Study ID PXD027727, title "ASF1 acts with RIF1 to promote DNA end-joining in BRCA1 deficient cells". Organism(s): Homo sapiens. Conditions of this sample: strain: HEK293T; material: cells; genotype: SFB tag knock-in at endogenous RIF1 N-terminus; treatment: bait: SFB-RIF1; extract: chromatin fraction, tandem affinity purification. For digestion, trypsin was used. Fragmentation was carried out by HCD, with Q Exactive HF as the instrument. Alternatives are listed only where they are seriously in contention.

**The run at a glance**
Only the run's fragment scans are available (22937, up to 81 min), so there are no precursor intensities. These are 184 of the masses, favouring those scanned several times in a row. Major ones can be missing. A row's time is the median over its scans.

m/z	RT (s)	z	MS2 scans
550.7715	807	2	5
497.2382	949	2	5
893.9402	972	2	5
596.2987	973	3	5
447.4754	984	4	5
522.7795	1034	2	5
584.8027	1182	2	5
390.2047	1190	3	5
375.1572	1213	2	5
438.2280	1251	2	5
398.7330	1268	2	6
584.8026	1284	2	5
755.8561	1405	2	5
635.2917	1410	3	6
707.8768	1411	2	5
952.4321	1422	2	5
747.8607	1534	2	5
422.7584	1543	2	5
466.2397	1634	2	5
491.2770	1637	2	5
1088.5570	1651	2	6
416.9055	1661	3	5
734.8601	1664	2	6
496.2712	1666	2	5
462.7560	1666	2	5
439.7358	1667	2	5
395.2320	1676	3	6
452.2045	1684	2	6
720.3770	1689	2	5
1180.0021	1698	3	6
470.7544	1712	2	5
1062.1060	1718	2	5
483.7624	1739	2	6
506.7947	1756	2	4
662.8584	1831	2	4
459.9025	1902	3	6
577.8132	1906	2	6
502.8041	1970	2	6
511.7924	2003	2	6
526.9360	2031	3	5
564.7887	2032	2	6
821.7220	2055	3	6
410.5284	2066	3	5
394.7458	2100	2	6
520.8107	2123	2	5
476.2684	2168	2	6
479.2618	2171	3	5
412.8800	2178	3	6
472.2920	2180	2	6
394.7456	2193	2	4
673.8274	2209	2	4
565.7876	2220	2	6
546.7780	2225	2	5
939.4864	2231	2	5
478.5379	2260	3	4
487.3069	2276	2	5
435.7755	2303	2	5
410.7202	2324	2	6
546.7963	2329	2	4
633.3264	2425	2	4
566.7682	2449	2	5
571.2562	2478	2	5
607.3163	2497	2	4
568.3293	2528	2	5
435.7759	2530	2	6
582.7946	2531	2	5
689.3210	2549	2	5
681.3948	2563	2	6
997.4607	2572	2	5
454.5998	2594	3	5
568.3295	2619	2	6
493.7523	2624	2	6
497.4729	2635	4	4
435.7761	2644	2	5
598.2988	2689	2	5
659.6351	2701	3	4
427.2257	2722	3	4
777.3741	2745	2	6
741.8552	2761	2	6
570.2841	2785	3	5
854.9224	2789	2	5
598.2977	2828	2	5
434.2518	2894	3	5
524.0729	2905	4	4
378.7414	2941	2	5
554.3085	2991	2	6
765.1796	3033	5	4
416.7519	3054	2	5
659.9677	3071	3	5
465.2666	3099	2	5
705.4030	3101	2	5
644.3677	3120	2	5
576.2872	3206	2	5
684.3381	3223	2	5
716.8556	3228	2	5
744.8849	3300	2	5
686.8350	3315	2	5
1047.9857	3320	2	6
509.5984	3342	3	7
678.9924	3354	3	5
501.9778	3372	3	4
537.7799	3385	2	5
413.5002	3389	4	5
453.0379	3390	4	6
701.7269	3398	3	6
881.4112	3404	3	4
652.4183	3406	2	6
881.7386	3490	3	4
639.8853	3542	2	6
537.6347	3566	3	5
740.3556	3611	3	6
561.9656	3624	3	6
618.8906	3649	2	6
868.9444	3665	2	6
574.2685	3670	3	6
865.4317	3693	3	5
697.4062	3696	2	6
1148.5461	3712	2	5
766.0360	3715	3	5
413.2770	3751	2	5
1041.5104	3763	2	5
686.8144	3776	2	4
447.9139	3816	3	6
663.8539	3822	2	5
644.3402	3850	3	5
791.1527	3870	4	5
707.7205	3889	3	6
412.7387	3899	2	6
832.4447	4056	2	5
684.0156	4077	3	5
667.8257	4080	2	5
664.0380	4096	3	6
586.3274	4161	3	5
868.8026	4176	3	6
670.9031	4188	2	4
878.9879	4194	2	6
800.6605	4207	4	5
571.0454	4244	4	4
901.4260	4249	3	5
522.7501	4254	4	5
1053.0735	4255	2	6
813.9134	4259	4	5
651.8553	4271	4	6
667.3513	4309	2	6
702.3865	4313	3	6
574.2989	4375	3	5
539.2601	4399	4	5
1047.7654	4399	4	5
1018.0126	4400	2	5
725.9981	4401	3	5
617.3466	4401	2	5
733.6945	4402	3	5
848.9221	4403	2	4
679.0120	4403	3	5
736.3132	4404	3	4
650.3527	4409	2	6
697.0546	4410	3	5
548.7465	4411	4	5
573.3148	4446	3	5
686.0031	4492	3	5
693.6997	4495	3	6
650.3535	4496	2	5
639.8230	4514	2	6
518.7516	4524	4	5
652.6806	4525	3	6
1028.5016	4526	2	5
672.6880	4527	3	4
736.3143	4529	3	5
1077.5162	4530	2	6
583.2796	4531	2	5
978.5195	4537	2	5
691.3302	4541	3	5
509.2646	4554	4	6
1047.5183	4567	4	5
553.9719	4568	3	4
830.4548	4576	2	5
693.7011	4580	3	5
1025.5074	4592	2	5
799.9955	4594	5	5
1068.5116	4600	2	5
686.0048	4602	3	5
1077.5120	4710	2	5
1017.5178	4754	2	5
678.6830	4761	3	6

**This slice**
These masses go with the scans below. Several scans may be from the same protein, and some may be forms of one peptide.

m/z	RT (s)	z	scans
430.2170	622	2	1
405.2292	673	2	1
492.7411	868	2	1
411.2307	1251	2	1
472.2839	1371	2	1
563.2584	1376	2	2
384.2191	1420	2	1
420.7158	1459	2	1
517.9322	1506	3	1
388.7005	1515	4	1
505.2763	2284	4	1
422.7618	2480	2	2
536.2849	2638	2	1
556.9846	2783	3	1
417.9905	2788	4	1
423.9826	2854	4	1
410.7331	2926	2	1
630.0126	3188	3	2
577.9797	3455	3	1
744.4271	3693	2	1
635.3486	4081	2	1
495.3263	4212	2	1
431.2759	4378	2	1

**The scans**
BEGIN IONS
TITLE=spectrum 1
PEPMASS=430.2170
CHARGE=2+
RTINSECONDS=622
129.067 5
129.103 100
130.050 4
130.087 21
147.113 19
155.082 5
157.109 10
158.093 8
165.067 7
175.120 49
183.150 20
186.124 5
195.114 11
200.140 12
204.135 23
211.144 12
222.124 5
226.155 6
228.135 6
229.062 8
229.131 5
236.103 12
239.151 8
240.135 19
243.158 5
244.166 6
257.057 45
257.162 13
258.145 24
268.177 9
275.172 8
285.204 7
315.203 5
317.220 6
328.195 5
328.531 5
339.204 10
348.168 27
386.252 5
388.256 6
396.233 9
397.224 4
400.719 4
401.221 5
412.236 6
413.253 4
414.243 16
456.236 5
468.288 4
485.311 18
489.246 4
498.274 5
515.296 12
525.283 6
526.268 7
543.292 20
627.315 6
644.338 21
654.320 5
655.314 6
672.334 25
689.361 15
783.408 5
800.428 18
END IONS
Fragment annotation: no ion series assigned
ID: unknown
A peptide near this m/z would explain some peaks: RKEEEKPLQK, charge 3, m/z 428.91; its peaks: y1 147.113, y2 275.172, b2 285.204, y3 388.256, b3 414.243, y4 485.311, b4 543.292, b5 672.334, b6 800.428

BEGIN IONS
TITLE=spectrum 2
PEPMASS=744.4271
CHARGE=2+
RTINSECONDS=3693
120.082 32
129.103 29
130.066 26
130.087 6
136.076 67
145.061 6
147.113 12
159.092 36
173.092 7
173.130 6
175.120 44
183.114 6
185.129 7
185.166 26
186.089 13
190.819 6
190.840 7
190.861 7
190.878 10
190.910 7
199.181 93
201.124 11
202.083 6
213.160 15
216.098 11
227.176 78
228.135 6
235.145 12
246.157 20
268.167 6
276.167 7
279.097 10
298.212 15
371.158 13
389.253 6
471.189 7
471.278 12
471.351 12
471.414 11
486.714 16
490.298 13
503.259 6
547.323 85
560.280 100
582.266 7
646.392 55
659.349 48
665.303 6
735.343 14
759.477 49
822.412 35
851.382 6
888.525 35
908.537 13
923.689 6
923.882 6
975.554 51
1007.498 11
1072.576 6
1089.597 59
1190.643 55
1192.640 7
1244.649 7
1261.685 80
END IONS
Fragment annotation: {"175.120": "y1", "276.167": "y2", "389.253": "y3", "490.298": "y4", "547.323": "y5", "646.392": "y6", "759.477": "y7", "888.525": "y8", "975.554": "y9", "1089.597": "y10", "1190.643": "y11", "1261.685": "y12", "227.176": "b2", "298.212": "b3", "1072.576": "y10-17", "1244.649": "y12-17", "199.181": "a2", "173.092": "int AT", "185.129": "int LA", "185.166": "int LV-28", "202.083": "int NS", "213.160": "int LV", "216.098": "int TN"}
ID: ILATNSELVGTLTR [secure]

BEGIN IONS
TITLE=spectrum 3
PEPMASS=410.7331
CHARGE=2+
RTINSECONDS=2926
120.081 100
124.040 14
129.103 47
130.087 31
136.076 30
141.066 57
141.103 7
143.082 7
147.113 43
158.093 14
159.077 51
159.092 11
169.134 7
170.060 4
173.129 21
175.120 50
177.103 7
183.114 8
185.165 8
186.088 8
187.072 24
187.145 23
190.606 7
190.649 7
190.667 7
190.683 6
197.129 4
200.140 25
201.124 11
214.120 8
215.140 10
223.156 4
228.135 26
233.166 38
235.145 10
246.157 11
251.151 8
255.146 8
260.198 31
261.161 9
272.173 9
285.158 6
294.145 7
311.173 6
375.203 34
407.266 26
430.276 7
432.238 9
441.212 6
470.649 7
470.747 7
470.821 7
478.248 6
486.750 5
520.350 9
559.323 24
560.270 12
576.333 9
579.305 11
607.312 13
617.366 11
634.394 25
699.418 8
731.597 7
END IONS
Fragment annotation: {"147.113": "y1", "260.198": "y2", "407.266": "y3", "520.350": "y4", "634.394": "y5", "187.072": "b2", "129.103": "y1-18", "130.087": "y1-17", "617.366": "y5-17", "159.077": "a2", "375.203": "int NLF", "120.081": "imm F"}
ID: GENLFLK [secure]

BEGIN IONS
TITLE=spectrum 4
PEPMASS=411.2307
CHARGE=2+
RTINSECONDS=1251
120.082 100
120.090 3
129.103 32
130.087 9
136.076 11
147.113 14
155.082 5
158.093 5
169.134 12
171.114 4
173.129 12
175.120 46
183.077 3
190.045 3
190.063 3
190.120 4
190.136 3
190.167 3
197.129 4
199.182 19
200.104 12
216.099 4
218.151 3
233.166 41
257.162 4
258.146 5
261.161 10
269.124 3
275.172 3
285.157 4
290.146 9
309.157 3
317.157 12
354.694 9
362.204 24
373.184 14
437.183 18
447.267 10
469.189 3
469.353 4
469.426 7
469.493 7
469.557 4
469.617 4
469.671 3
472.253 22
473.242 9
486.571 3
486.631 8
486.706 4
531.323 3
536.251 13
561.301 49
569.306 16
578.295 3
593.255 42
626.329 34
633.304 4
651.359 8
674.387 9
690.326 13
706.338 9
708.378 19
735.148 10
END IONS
Fragment annotation: {"147.113": "y1", "275.172": "y2", "362.204": "y3", "561.301": "y5", "674.387": "y6", "261.161": "b2", "129.103": "y1-18", "130.087": "y1-17", "257.162": "y2-18", "258.146": "y2-17", "472.253": "y4-18", "473.242": "y4-17", "233.166": "a2", "120.082": "imm F"}
ID: FLAQSQK [secure]
Looks chimeric with: MGPVM(ox)DR, charge 2, m/z 411.19; its peaks: y1 175.120, y2 290.146, y3 437.183, y4 536.251, y5 633.304, y6 690.326

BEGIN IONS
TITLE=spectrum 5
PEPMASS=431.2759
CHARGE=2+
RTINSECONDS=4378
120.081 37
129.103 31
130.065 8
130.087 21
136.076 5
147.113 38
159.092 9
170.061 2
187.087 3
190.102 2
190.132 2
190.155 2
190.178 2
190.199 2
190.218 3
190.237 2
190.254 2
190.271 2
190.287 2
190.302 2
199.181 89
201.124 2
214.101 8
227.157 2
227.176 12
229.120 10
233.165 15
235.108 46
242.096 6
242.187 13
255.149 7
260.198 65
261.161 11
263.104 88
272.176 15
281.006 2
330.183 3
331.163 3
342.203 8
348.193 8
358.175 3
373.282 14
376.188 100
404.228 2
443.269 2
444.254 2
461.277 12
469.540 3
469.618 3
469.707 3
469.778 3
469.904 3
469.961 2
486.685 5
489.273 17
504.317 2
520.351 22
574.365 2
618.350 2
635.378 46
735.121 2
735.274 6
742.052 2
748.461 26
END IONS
Fragment annotation: {"147.113": "y1", "260.198": "y2", "373.282": "y3", "520.351": "y4", "635.378": "y5", "748.461": "y6", "227.176": "b2", "342.203": "b3", "489.273": "b4", "129.103": "y1-18", "130.087": "y1-17", "242.187": "y2-18", "618.350": "y5-17", "199.181": "a2", "461.277": "a4", "201.124": "int LD-28", "229.120": "int LD", "233.165": "int FI-28", "235.108": "int DF-28", "261.161": "int FI", "263.104": "int DF", "376.188": "int LDF", "120.081": "imm F"}
ID: LLDFILK [probable]; or LLDFLIK [outside chance]

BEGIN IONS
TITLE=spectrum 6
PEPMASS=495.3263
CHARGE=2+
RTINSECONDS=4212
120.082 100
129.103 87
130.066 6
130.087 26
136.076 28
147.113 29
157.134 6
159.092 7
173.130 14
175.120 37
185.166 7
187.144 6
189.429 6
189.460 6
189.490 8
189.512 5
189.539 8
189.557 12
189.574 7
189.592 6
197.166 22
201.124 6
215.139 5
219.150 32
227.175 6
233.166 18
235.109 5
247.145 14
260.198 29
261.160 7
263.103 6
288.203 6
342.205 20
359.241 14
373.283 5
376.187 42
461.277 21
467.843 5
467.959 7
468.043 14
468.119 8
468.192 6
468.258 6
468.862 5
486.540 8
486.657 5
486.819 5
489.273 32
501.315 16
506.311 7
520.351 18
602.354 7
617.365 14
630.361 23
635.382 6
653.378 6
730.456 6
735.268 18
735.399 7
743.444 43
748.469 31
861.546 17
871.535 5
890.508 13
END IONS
Relative to scan 5, this peptide measures about 128.10 Da heavier. Shared peaks include that scan's y1, y2, y3, y4, y5 and y6. Moved by the same mass: scan 5's b4 to 617.365 (b5 here).
Fragment annotation: {"147.113": "y1", "260.198": "y2", "373.283": "y3", "520.351": "y4", "635.382": "y5", "748.469": "y6", "861.546": "y7", "617.365": "b5", "730.456": "b6", "129.103": "y1-18", "130.087": "y1-17", "486.819": "prec-17^2", "342.205": "int LLD", "376.187": "int LDF", "489.273": "int LLDF", "120.082": "imm F"}
ID: KLLDFILK [probable]; or KLLDFLIK [outside chance]

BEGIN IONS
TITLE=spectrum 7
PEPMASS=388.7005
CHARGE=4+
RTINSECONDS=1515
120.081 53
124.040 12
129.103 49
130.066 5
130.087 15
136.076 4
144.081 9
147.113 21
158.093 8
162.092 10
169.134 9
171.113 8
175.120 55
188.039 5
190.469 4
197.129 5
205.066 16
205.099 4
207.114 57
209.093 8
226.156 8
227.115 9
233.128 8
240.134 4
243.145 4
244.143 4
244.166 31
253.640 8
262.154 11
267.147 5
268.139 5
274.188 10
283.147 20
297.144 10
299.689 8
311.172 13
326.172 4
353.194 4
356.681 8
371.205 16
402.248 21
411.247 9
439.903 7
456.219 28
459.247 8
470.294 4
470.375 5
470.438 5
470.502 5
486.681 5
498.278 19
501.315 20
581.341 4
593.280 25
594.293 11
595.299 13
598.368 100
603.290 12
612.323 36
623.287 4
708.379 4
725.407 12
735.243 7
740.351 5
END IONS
Fragment annotation: {"175.120": "y1", "274.188": "y2", "411.247": "y3", "498.278": "y4", "612.323": "y5", "725.407": "y6", "439.903": "y11^3", "158.093": "y1-17", "595.299": "y5-17", "708.379": "y6-17", "207.114": "a2", "456.219": "int SRPD", "120.081": "imm F"}
ID: SFSRPDHLNSHVR [secure]

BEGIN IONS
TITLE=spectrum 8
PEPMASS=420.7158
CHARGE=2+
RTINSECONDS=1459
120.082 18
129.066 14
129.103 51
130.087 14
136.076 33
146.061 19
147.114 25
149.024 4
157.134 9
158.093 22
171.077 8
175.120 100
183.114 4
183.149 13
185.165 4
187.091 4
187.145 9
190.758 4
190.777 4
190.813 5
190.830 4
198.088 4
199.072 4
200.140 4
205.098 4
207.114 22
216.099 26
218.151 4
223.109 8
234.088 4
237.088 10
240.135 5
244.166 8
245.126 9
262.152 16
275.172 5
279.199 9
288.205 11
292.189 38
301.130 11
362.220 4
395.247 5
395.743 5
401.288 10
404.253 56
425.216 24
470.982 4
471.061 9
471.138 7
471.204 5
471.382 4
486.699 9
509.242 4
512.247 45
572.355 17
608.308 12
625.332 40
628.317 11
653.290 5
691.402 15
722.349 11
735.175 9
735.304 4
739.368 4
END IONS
Fragment annotation: {"175.120": "y1", "262.152": "y2", "425.216": "y3", "512.247": "y4", "625.332": "y5", "216.099": "b2", "158.093": "y1-17", "245.126": "y2-17", "608.308": "y5-17", "722.349": "y6-17", "198.088": "b2-18", "199.072": "b2-17", "136.076": "imm Y"}
ID: TNLSYSR [secure]

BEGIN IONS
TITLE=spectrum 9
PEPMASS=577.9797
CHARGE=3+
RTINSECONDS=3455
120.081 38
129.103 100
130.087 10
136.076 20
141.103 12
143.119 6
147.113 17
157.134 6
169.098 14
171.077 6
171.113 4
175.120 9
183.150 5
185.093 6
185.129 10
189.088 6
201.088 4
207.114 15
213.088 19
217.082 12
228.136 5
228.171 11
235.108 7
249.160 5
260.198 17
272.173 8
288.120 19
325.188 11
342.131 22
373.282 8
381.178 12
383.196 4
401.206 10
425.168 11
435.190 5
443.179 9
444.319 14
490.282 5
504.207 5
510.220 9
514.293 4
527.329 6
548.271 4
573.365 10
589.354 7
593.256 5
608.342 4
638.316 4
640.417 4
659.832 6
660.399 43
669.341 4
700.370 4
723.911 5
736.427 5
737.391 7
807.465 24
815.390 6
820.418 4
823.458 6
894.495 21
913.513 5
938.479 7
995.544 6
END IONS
Fragment annotation: {"147.113": "y1", "260.198": "y2", "373.282": "y3", "444.319": "y4", "573.365": "y5", "660.399": "y6", "807.465": "y7", "894.495": "y8", "995.544": "y9", "228.171": "b2", "608.342": "b6", "737.391": "b7", "129.103": "y1-18", "130.087": "y1-17", "659.832": "y12-18^2", "820.418": "b8-18", "288.120": "int SEA", "342.131": "int PDE", "381.178": "int PAPD", "401.206": "int SEAL", "435.190": "int FSEA", "443.179": "int PDET", "510.220": "int PAPDE", "120.081": "imm F"}
ID: VKPAPDETSFSEALLK [secure]

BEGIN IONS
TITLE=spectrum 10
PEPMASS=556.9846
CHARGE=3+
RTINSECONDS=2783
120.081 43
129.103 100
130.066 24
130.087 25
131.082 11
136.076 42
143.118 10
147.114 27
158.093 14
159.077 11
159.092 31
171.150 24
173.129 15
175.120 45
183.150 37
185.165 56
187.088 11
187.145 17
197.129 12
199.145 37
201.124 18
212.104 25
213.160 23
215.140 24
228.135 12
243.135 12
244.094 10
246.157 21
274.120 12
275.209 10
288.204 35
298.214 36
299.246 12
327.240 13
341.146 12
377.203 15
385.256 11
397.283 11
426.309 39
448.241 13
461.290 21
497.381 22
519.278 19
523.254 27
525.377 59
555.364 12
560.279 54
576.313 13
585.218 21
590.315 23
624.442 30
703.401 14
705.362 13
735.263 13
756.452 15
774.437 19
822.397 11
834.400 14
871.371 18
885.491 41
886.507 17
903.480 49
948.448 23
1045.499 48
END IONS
Fragment annotation: {"147.114": "y1", "275.209": "y2", "461.290": "y3", "576.313": "y4", "705.362": "y5", "834.400": "y6", "948.448": "y7", "1045.499": "y8", "523.254": "y8^2", "448.241": "y11^3", "327.240": "b3", "426.309": "b4", "525.377": "b5", "624.442": "b6", "129.103": "y1-18", "130.087": "y1-17", "299.246": "a3", "497.381": "a5", "298.214": "int VVV", "341.146": "int PNE", "397.283": "int VVVV", "585.218": "int PNEED", "159.092": "imm W"}
ID: KVVVVVPNEEDWKK [secure]

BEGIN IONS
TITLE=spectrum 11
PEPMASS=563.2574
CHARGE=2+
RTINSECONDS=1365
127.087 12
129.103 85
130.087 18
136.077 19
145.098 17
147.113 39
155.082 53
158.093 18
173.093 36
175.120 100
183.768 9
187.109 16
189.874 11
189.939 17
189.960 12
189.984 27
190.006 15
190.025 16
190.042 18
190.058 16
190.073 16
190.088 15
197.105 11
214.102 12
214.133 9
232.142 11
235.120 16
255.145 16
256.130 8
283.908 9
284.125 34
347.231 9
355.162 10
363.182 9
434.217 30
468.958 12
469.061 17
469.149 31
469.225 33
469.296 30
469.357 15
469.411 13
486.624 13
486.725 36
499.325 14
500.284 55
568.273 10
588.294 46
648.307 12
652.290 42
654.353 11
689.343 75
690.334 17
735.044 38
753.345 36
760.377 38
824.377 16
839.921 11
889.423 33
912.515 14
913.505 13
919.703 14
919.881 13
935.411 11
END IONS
Fragment annotation: {"175.120": "y1", "232.142": "y2", "363.182": "y3", "434.217": "y4", "652.290": "y6", "753.345": "y7", "824.377": "y8", "173.093": "b2", "158.093": "y1-17", "588.294": "y6-64", "689.343": "y7-64", "760.377": "y8-64", "889.423": "y9-64", "935.411": "y9-18", "155.082": "b2-18", "284.125": "b3-18", "355.162": "b4-18", "145.098": "a2"}
ID: ATEATAM(ox)AMGR [secure]

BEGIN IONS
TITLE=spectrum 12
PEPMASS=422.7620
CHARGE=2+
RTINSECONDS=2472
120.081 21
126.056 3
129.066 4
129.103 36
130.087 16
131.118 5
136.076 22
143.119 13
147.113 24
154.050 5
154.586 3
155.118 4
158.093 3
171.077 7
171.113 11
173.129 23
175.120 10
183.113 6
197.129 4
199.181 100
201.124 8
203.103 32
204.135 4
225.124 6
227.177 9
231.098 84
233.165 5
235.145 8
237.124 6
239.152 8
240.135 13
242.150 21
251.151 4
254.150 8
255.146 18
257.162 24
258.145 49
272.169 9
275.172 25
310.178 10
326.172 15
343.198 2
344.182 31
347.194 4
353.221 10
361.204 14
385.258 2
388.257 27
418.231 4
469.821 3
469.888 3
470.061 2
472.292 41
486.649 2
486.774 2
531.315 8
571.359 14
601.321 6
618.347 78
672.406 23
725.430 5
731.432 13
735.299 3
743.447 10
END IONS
Fragment annotation: {"147.113": "y1", "275.172": "y2", "388.257": "y3", "618.347": "y5", "731.432": "y6", "227.177": "b2", "129.103": "y1-18", "130.087": "y1-17", "257.162": "y2-18", "258.145": "y2-17", "601.321": "y5-17", "199.181": "a2", "326.172": "int LET-18", "343.198": "int TLQ", "344.182": "int LET"}
ID: LLETLQK [uncertain]; or ILSLAAEK [outside chance]
Looks chimeric with: VATVSLPR, charge 2, m/z 421.76; its peaks: b2 171.113, y1 175.120, y3 385.258, y4 472.292, y5 571.359, y6 672.406, y7 743.447

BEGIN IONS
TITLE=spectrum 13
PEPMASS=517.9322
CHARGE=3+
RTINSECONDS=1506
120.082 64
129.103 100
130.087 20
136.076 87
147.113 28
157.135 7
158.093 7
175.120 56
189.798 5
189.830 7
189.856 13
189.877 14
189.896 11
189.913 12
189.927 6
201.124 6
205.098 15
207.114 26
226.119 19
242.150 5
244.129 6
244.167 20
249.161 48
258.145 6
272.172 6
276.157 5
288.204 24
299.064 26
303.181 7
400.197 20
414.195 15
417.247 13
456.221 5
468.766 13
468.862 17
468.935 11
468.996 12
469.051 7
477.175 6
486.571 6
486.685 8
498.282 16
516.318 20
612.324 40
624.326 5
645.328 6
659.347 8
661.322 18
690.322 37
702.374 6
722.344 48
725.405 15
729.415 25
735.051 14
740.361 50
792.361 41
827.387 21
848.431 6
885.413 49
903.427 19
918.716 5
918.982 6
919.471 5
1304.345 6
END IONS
Same neutral mass as scan 7, at another charge and at about the same time. Recurring here: that scan's y1, y4, y5 and y6.
Fragment annotation: {"175.120": "y1", "498.282": "y4", "612.324": "y5", "725.405": "y6", "659.347": "y11^2", "690.322": "b6", "827.387": "b7", "414.195": "b7^2", "158.093": "y1-17", "207.114": "a2", "456.221": "int SRPD", "120.082": "imm F"}
ID: SFSRPDHLNSHVR [secure]

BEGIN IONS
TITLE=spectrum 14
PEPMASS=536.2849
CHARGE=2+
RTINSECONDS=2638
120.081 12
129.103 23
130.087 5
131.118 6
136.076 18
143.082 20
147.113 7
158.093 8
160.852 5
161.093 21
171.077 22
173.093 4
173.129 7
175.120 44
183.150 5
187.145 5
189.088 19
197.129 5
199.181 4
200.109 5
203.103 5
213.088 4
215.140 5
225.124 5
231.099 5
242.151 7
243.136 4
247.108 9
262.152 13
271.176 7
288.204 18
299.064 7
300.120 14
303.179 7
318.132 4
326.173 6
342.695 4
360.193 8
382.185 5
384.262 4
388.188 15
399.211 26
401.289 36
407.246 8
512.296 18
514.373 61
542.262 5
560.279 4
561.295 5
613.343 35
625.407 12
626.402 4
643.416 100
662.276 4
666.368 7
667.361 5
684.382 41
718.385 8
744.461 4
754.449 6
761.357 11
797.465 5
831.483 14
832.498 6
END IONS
Fragment annotation: {"175.120": "y1", "262.152": "y2", "399.211": "y3", "512.296": "y4", "613.343": "y5", "684.382": "y6", "342.695": "y6^2", "797.465": "y7", "388.188": "b3", "560.279": "b5", "158.093": "y1-17", "382.185": "y3-17", "666.368": "y6-18", "667.361": "y6-17", "542.262": "b5-18", "247.108": "a2", "360.193": "a3", "136.076": "imm Y"}
ID: (pyro)-QYIATIHSR [secure]

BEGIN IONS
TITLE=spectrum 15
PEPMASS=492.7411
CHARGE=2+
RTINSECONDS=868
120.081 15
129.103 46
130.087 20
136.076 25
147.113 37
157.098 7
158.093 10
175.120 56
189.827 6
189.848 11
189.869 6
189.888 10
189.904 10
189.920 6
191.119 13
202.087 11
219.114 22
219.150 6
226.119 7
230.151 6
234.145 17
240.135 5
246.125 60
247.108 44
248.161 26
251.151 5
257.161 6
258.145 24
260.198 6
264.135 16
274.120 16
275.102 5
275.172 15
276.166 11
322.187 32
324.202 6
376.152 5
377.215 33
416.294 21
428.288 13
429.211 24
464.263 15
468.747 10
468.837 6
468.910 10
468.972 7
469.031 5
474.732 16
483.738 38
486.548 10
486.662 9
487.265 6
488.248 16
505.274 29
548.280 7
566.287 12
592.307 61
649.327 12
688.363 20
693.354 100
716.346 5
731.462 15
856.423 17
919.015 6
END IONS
Fragment annotation: {"175.120": "y1", "276.166": "y2", "377.215": "y3", "505.274": "y4", "592.307": "y5", "693.354": "y6", "856.423": "y7", "158.093": "y1-17", "487.265": "y4-18", "488.248": "y4-17", "274.120": "b2-18", "275.102": "b2-17", "376.152": "b3-17", "264.135": "a2", "483.738": "prec-18^2", "136.076": "imm Y"}
ID: QYTSQTTR [secure]

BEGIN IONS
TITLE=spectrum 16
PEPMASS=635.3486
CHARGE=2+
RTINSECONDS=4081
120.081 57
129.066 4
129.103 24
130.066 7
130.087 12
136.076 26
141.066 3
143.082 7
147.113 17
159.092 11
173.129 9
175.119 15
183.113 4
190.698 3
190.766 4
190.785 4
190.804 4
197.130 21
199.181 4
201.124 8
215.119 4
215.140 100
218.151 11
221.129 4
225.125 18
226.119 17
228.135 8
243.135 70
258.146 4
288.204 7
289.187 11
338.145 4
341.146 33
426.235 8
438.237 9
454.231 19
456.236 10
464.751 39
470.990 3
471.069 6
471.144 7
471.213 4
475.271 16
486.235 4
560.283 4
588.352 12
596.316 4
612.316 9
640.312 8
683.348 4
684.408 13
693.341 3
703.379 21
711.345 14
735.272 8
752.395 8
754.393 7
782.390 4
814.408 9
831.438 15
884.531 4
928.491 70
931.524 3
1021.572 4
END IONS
Fragment annotation: {"147.113": "y1", "218.151": "y2", "289.187": "y3", "475.271": "y4", "588.352": "y5", "703.379": "y6", "831.438": "y7", "928.491": "y8", "464.751": "y8^2", "243.135": "b2", "129.103": "y1-18", "130.087": "y1-17", "201.124": "y2-17", "814.408": "y7-17", "456.236": "y8-17^2", "225.125": "b2-18", "215.140": "a2", "143.082": "int AA", "197.130": "int VP", "226.119": "int PQ", "341.146": "int PQD", "454.231": "int PQDL", "486.235": "int DLWA", "640.312": "int PQDLW", "711.345": "int PQDLWA", "159.092": "imm W"}
ID: ELVPQDLWAAK [secure]

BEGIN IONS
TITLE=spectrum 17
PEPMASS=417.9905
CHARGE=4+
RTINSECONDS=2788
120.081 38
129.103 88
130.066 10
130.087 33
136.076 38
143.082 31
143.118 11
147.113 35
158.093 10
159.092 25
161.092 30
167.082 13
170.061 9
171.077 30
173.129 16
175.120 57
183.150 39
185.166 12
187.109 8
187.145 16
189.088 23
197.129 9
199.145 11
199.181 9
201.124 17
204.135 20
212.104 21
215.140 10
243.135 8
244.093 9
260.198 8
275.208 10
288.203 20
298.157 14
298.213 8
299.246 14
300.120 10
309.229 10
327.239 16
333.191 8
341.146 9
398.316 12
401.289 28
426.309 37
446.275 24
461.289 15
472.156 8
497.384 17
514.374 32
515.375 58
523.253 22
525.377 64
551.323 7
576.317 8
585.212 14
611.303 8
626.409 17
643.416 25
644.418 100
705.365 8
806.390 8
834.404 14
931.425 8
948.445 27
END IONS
The same neutral mass as scan 10, at another charge and at about the same time. Shared peaks include scan 10's y1, y2, y3, y4, y5, y6, y7 and y8^2.
Fragment annotation: {"147.113": "y1", "275.208": "y2", "461.289": "y3", "576.317": "y4", "705.365": "y5", "834.404": "y6", "948.445": "y7", "523.253": "y8^2", "327.239": "b3", "426.309": "b4", "525.377": "b5", "129.103": "y1-18", "130.087": "y1-17", "931.425": "y7-17", "309.229": "b3-18", "299.246": "a3", "398.316": "a4", "497.384": "a5", "298.213": "int VVV", "341.146": "int PNE", "159.092": "imm W"}
ID: KVVVVVPNEEDWKK [secure]

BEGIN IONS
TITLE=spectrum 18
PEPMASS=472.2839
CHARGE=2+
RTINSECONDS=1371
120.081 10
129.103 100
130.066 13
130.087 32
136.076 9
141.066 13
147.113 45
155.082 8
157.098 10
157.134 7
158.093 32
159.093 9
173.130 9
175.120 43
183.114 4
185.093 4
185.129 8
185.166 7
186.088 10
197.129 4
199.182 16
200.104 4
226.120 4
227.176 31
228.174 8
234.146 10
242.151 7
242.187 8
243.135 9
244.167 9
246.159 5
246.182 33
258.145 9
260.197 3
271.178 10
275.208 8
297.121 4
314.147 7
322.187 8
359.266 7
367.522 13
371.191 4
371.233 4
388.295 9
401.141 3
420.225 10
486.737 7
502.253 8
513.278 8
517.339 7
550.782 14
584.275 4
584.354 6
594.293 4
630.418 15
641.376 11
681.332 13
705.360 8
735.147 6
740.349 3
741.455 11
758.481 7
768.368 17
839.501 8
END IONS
Fragment annotation: {"147.113": "y1", "275.208": "y2", "388.295": "y3", "517.339": "y4", "630.418": "y5", "758.481": "y6", "186.088": "b2", "314.147": "b3", "129.103": "y1-18", "130.087": "y1-17", "741.455": "y6-17", "371.233": "y6-17^2", "297.121": "b3-17", "158.093": "a2"}
ID: NAQLELKK [secure]

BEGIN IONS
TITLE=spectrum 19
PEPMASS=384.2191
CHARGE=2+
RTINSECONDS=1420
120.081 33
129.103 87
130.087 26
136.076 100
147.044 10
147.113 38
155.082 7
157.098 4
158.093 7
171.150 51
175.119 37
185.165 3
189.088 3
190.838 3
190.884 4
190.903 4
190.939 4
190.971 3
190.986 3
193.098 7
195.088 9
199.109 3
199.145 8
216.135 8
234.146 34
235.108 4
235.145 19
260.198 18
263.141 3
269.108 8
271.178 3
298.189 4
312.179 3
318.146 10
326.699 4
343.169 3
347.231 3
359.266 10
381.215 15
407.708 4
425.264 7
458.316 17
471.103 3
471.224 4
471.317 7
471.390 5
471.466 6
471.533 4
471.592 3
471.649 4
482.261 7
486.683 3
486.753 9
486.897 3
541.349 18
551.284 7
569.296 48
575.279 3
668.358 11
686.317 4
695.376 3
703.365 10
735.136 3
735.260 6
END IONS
Fragment annotation: {"147.113": "y1", "234.146": "y2", "381.215": "y3", "482.261": "y4", "569.296": "y5", "668.358": "y6", "199.145": "b2", "129.103": "y1-18", "130.087": "y1-17", "216.135": "y2-18", "551.284": "y5-18", "171.150": "a2", "120.081": "imm F"}
ID: VVSTFSK [secure]

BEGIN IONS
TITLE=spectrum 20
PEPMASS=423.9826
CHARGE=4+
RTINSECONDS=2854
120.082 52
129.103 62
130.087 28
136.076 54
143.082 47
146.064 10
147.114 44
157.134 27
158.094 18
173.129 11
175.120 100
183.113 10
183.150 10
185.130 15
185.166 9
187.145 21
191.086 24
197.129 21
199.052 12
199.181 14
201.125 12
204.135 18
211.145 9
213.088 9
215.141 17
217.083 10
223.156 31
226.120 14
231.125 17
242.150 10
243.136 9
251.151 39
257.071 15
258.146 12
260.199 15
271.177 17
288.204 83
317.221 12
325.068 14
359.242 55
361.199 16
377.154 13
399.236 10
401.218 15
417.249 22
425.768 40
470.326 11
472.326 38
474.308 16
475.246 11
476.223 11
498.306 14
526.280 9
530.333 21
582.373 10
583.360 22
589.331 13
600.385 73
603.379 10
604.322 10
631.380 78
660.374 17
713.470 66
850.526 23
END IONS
Fragment annotation: {"175.120": "y1", "288.204": "y2", "361.199": "y6^2", "526.280": "y9^2", "185.130": "b2", "399.236": "b7^2", "158.094": "y1-17", "271.177": "y2-17", "157.134": "a2"}
ID: AIDILDRSSSMKSLR at M+1 [uncertain]; or ELLYGGTSPTAETILK [outside chance]

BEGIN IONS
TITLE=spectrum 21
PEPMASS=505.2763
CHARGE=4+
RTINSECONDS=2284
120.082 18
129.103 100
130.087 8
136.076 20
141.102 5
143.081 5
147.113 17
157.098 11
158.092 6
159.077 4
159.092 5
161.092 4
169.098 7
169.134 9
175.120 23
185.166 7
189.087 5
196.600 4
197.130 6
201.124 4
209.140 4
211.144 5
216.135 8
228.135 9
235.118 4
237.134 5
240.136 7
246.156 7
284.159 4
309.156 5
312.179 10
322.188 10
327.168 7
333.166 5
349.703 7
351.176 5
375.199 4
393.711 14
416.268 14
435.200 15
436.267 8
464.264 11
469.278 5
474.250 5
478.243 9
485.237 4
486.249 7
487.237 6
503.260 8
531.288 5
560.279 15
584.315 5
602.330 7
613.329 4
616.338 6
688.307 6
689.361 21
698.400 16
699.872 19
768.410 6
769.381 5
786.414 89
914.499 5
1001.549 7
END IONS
Fragment annotation: {"175.120": "y1", "416.268": "y3", "531.288": "y4", "602.330": "y5", "689.361": "y6", "786.414": "y7", "393.711": "y7^2", "914.499": "y8", "1001.549": "y9", "699.872": "y14^2", "768.410": "y15^2", "157.098": "b2", "158.092": "y1-17", "584.315": "y5-18", "769.381": "y7-17", "129.103": "a2", "141.102": "int PA-28", "143.081": "int AA", "159.077": "int AS", "169.098": "int PA", "209.140": "int VH-28", "216.135": "int SK", "228.135": "int LN", "235.118": "int HP", "237.134": "int VH", "240.136": "int PAA", "327.168": "int PAAS", "351.176": "int NVH", "464.264": "int LNVH", "485.237": "int PAASAS"}
ID: GVLNVHPAASASKPSADQIR [secure]

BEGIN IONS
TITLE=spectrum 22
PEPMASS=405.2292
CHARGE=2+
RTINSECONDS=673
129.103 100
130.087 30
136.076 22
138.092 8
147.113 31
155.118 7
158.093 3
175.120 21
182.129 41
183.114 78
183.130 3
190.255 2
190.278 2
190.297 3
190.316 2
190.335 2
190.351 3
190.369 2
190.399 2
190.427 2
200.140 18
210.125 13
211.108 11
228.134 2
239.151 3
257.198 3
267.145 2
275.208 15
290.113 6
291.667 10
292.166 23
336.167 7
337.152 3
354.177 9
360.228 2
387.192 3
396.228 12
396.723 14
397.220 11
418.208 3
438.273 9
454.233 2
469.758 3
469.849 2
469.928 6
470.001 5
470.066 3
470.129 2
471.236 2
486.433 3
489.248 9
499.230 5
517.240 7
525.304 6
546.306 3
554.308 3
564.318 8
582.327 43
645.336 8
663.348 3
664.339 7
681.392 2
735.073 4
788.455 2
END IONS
Fragment annotation: {"147.113": "y1", "275.208": "y2", "438.273": "y3", "525.304": "y4", "582.327": "y5", "291.667": "y5^2", "681.392": "y6", "228.134": "b2", "663.348": "b6", "129.103": "y1-18", "130.087": "y1-17", "257.198": "y2-18", "564.318": "y5-18", "210.125": "b2-18", "211.108": "b2-17", "267.145": "b3-18", "354.177": "b4-18", "517.240": "b5-18", "645.336": "b6-18", "200.140": "a2", "396.228": "prec-18^2", "292.166": "int YK", "136.076": "imm Y"}
ID: QVGSYKK [secure]

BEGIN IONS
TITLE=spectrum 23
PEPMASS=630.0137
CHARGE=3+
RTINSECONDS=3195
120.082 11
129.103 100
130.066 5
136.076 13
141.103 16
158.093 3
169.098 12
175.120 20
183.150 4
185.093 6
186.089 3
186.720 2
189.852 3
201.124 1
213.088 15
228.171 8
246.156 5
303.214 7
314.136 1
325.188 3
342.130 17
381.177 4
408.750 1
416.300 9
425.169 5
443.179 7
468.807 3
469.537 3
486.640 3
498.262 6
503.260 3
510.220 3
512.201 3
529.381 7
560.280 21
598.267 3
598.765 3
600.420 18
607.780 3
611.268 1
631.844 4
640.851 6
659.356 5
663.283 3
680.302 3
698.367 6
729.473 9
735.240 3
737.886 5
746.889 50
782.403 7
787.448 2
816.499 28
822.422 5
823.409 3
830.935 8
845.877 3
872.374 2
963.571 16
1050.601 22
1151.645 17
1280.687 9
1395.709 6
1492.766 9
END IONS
Against scan 9, the neutral mass is about 156.10 Da heavier. The peaks in common include that scan's b2. Shifted by that mass: that scan's y1 to 303.214 (y2 here), y2 to 416.300 (y3 here), y3 to 529.381 (y4 here), y4 to 600.420 (y5 here), y5 to 729.473 (y6 here).
Fragment annotation: {"175.120": "y1", "303.214": "y2", "416.300": "y3", "529.381": "y4", "600.420": "y5", "729.473": "y6", "816.499": "y7", "408.750": "y7^2", "963.571": "y8", "1050.601": "y9", "1151.645": "y10", "1280.687": "y11", "640.851": "y11^2", "1395.709": "y12", "698.367": "y12^2", "1492.766": "y13", "746.889": "y13^2", "782.403": "y14^2", "830.935": "y15^2", "228.171": "b2", "158.093": "y1-17", "631.844": "y11-18^2", "737.886": "y13-18^2", "822.422": "y15-17^2", "141.103": "int PA-28", "169.098": "int PA", "185.093": "int PD-28", "213.088": "int PD", "342.130": "int PDE", "381.177": "int PAPD", "443.179": "int PDET", "510.220": "int PAPDE", "611.268": "int PAPDET", "120.082": "imm F"}
ID: VKPAPDETSFSEALLKR [secure]

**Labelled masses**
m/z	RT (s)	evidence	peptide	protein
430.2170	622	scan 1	unassigned	-
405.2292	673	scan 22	QVGSYKK	ILF2
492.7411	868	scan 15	QYTSQTTR	VIRMA
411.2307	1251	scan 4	FLAQSQK	VIRMA
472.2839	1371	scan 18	NAQLELKK	DNAJC7
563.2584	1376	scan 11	ATEATAM(ox)AMGR	GATAD2A
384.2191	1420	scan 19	VVSTFSK	VIRMA
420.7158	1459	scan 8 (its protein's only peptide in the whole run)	TNLSYSR	SETD2 (rests on one peptide)
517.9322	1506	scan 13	SFSRPDHLNSHVR	MAZ
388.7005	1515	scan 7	SFSRPDHLNSHVR	MAZ
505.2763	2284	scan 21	GVLNVHPAASASKPSADQIR	PHF3
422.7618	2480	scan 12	LLETLQK (only a guess)	-
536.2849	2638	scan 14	(pyro)-QYIATIHSR	NUP205
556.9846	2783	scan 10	KVVVVVPNEEDWKK	HNRNPUL2
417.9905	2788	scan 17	KVVVVVPNEEDWKK	HNRNPUL2
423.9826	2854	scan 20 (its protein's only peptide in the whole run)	AIDILDRSSSMKSLR at M+1 (only a guess)	MAP3K3, if the peptide is right (rests on one peptide)
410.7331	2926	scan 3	GENLFLK	INTS10
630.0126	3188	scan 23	VKPAPDETSFSEALLKR	ILF2
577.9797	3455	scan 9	VKPAPDETSFSEALLK	ILF2
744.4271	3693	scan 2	ILATNSELVGTLTR	TAF4
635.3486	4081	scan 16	ELVPQDLWAAK	INTS10
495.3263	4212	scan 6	KLLDFILK	NUP205 (or a close relative)
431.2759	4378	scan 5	LLDFILK	NUP205 (or a close relative)

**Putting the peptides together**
- Scans 3 and 16: 2 peptides of Integrator complex subunit 10 (INTS10, Q9NVR2). These scans cover residues 16-26 and 600-606 of its 710 residues.
- Scans 4, 15 and 19: 3 peptides of Protein virilizer homolog (VIRMA, Q69YN4). These scans cover residues 710-716, 1217-1224 and 1382-1388 of its 1812 residues.
- Scans 5, 6 and 14: 3 peptides of Nuclear pore complex protein Nup205 (NUP205, Q92621). These scans cover residues 305-313 and 1402-1409 of its 2012 residues. 2 of the peptides could also come from a close relative.
- Scans 9, 22 and 23: 3 peptides of Interleukin enhancer-binding factor 2 (ILF2, Q12905). These scans cover residues 44-60 and 104-110 of its 390 residues.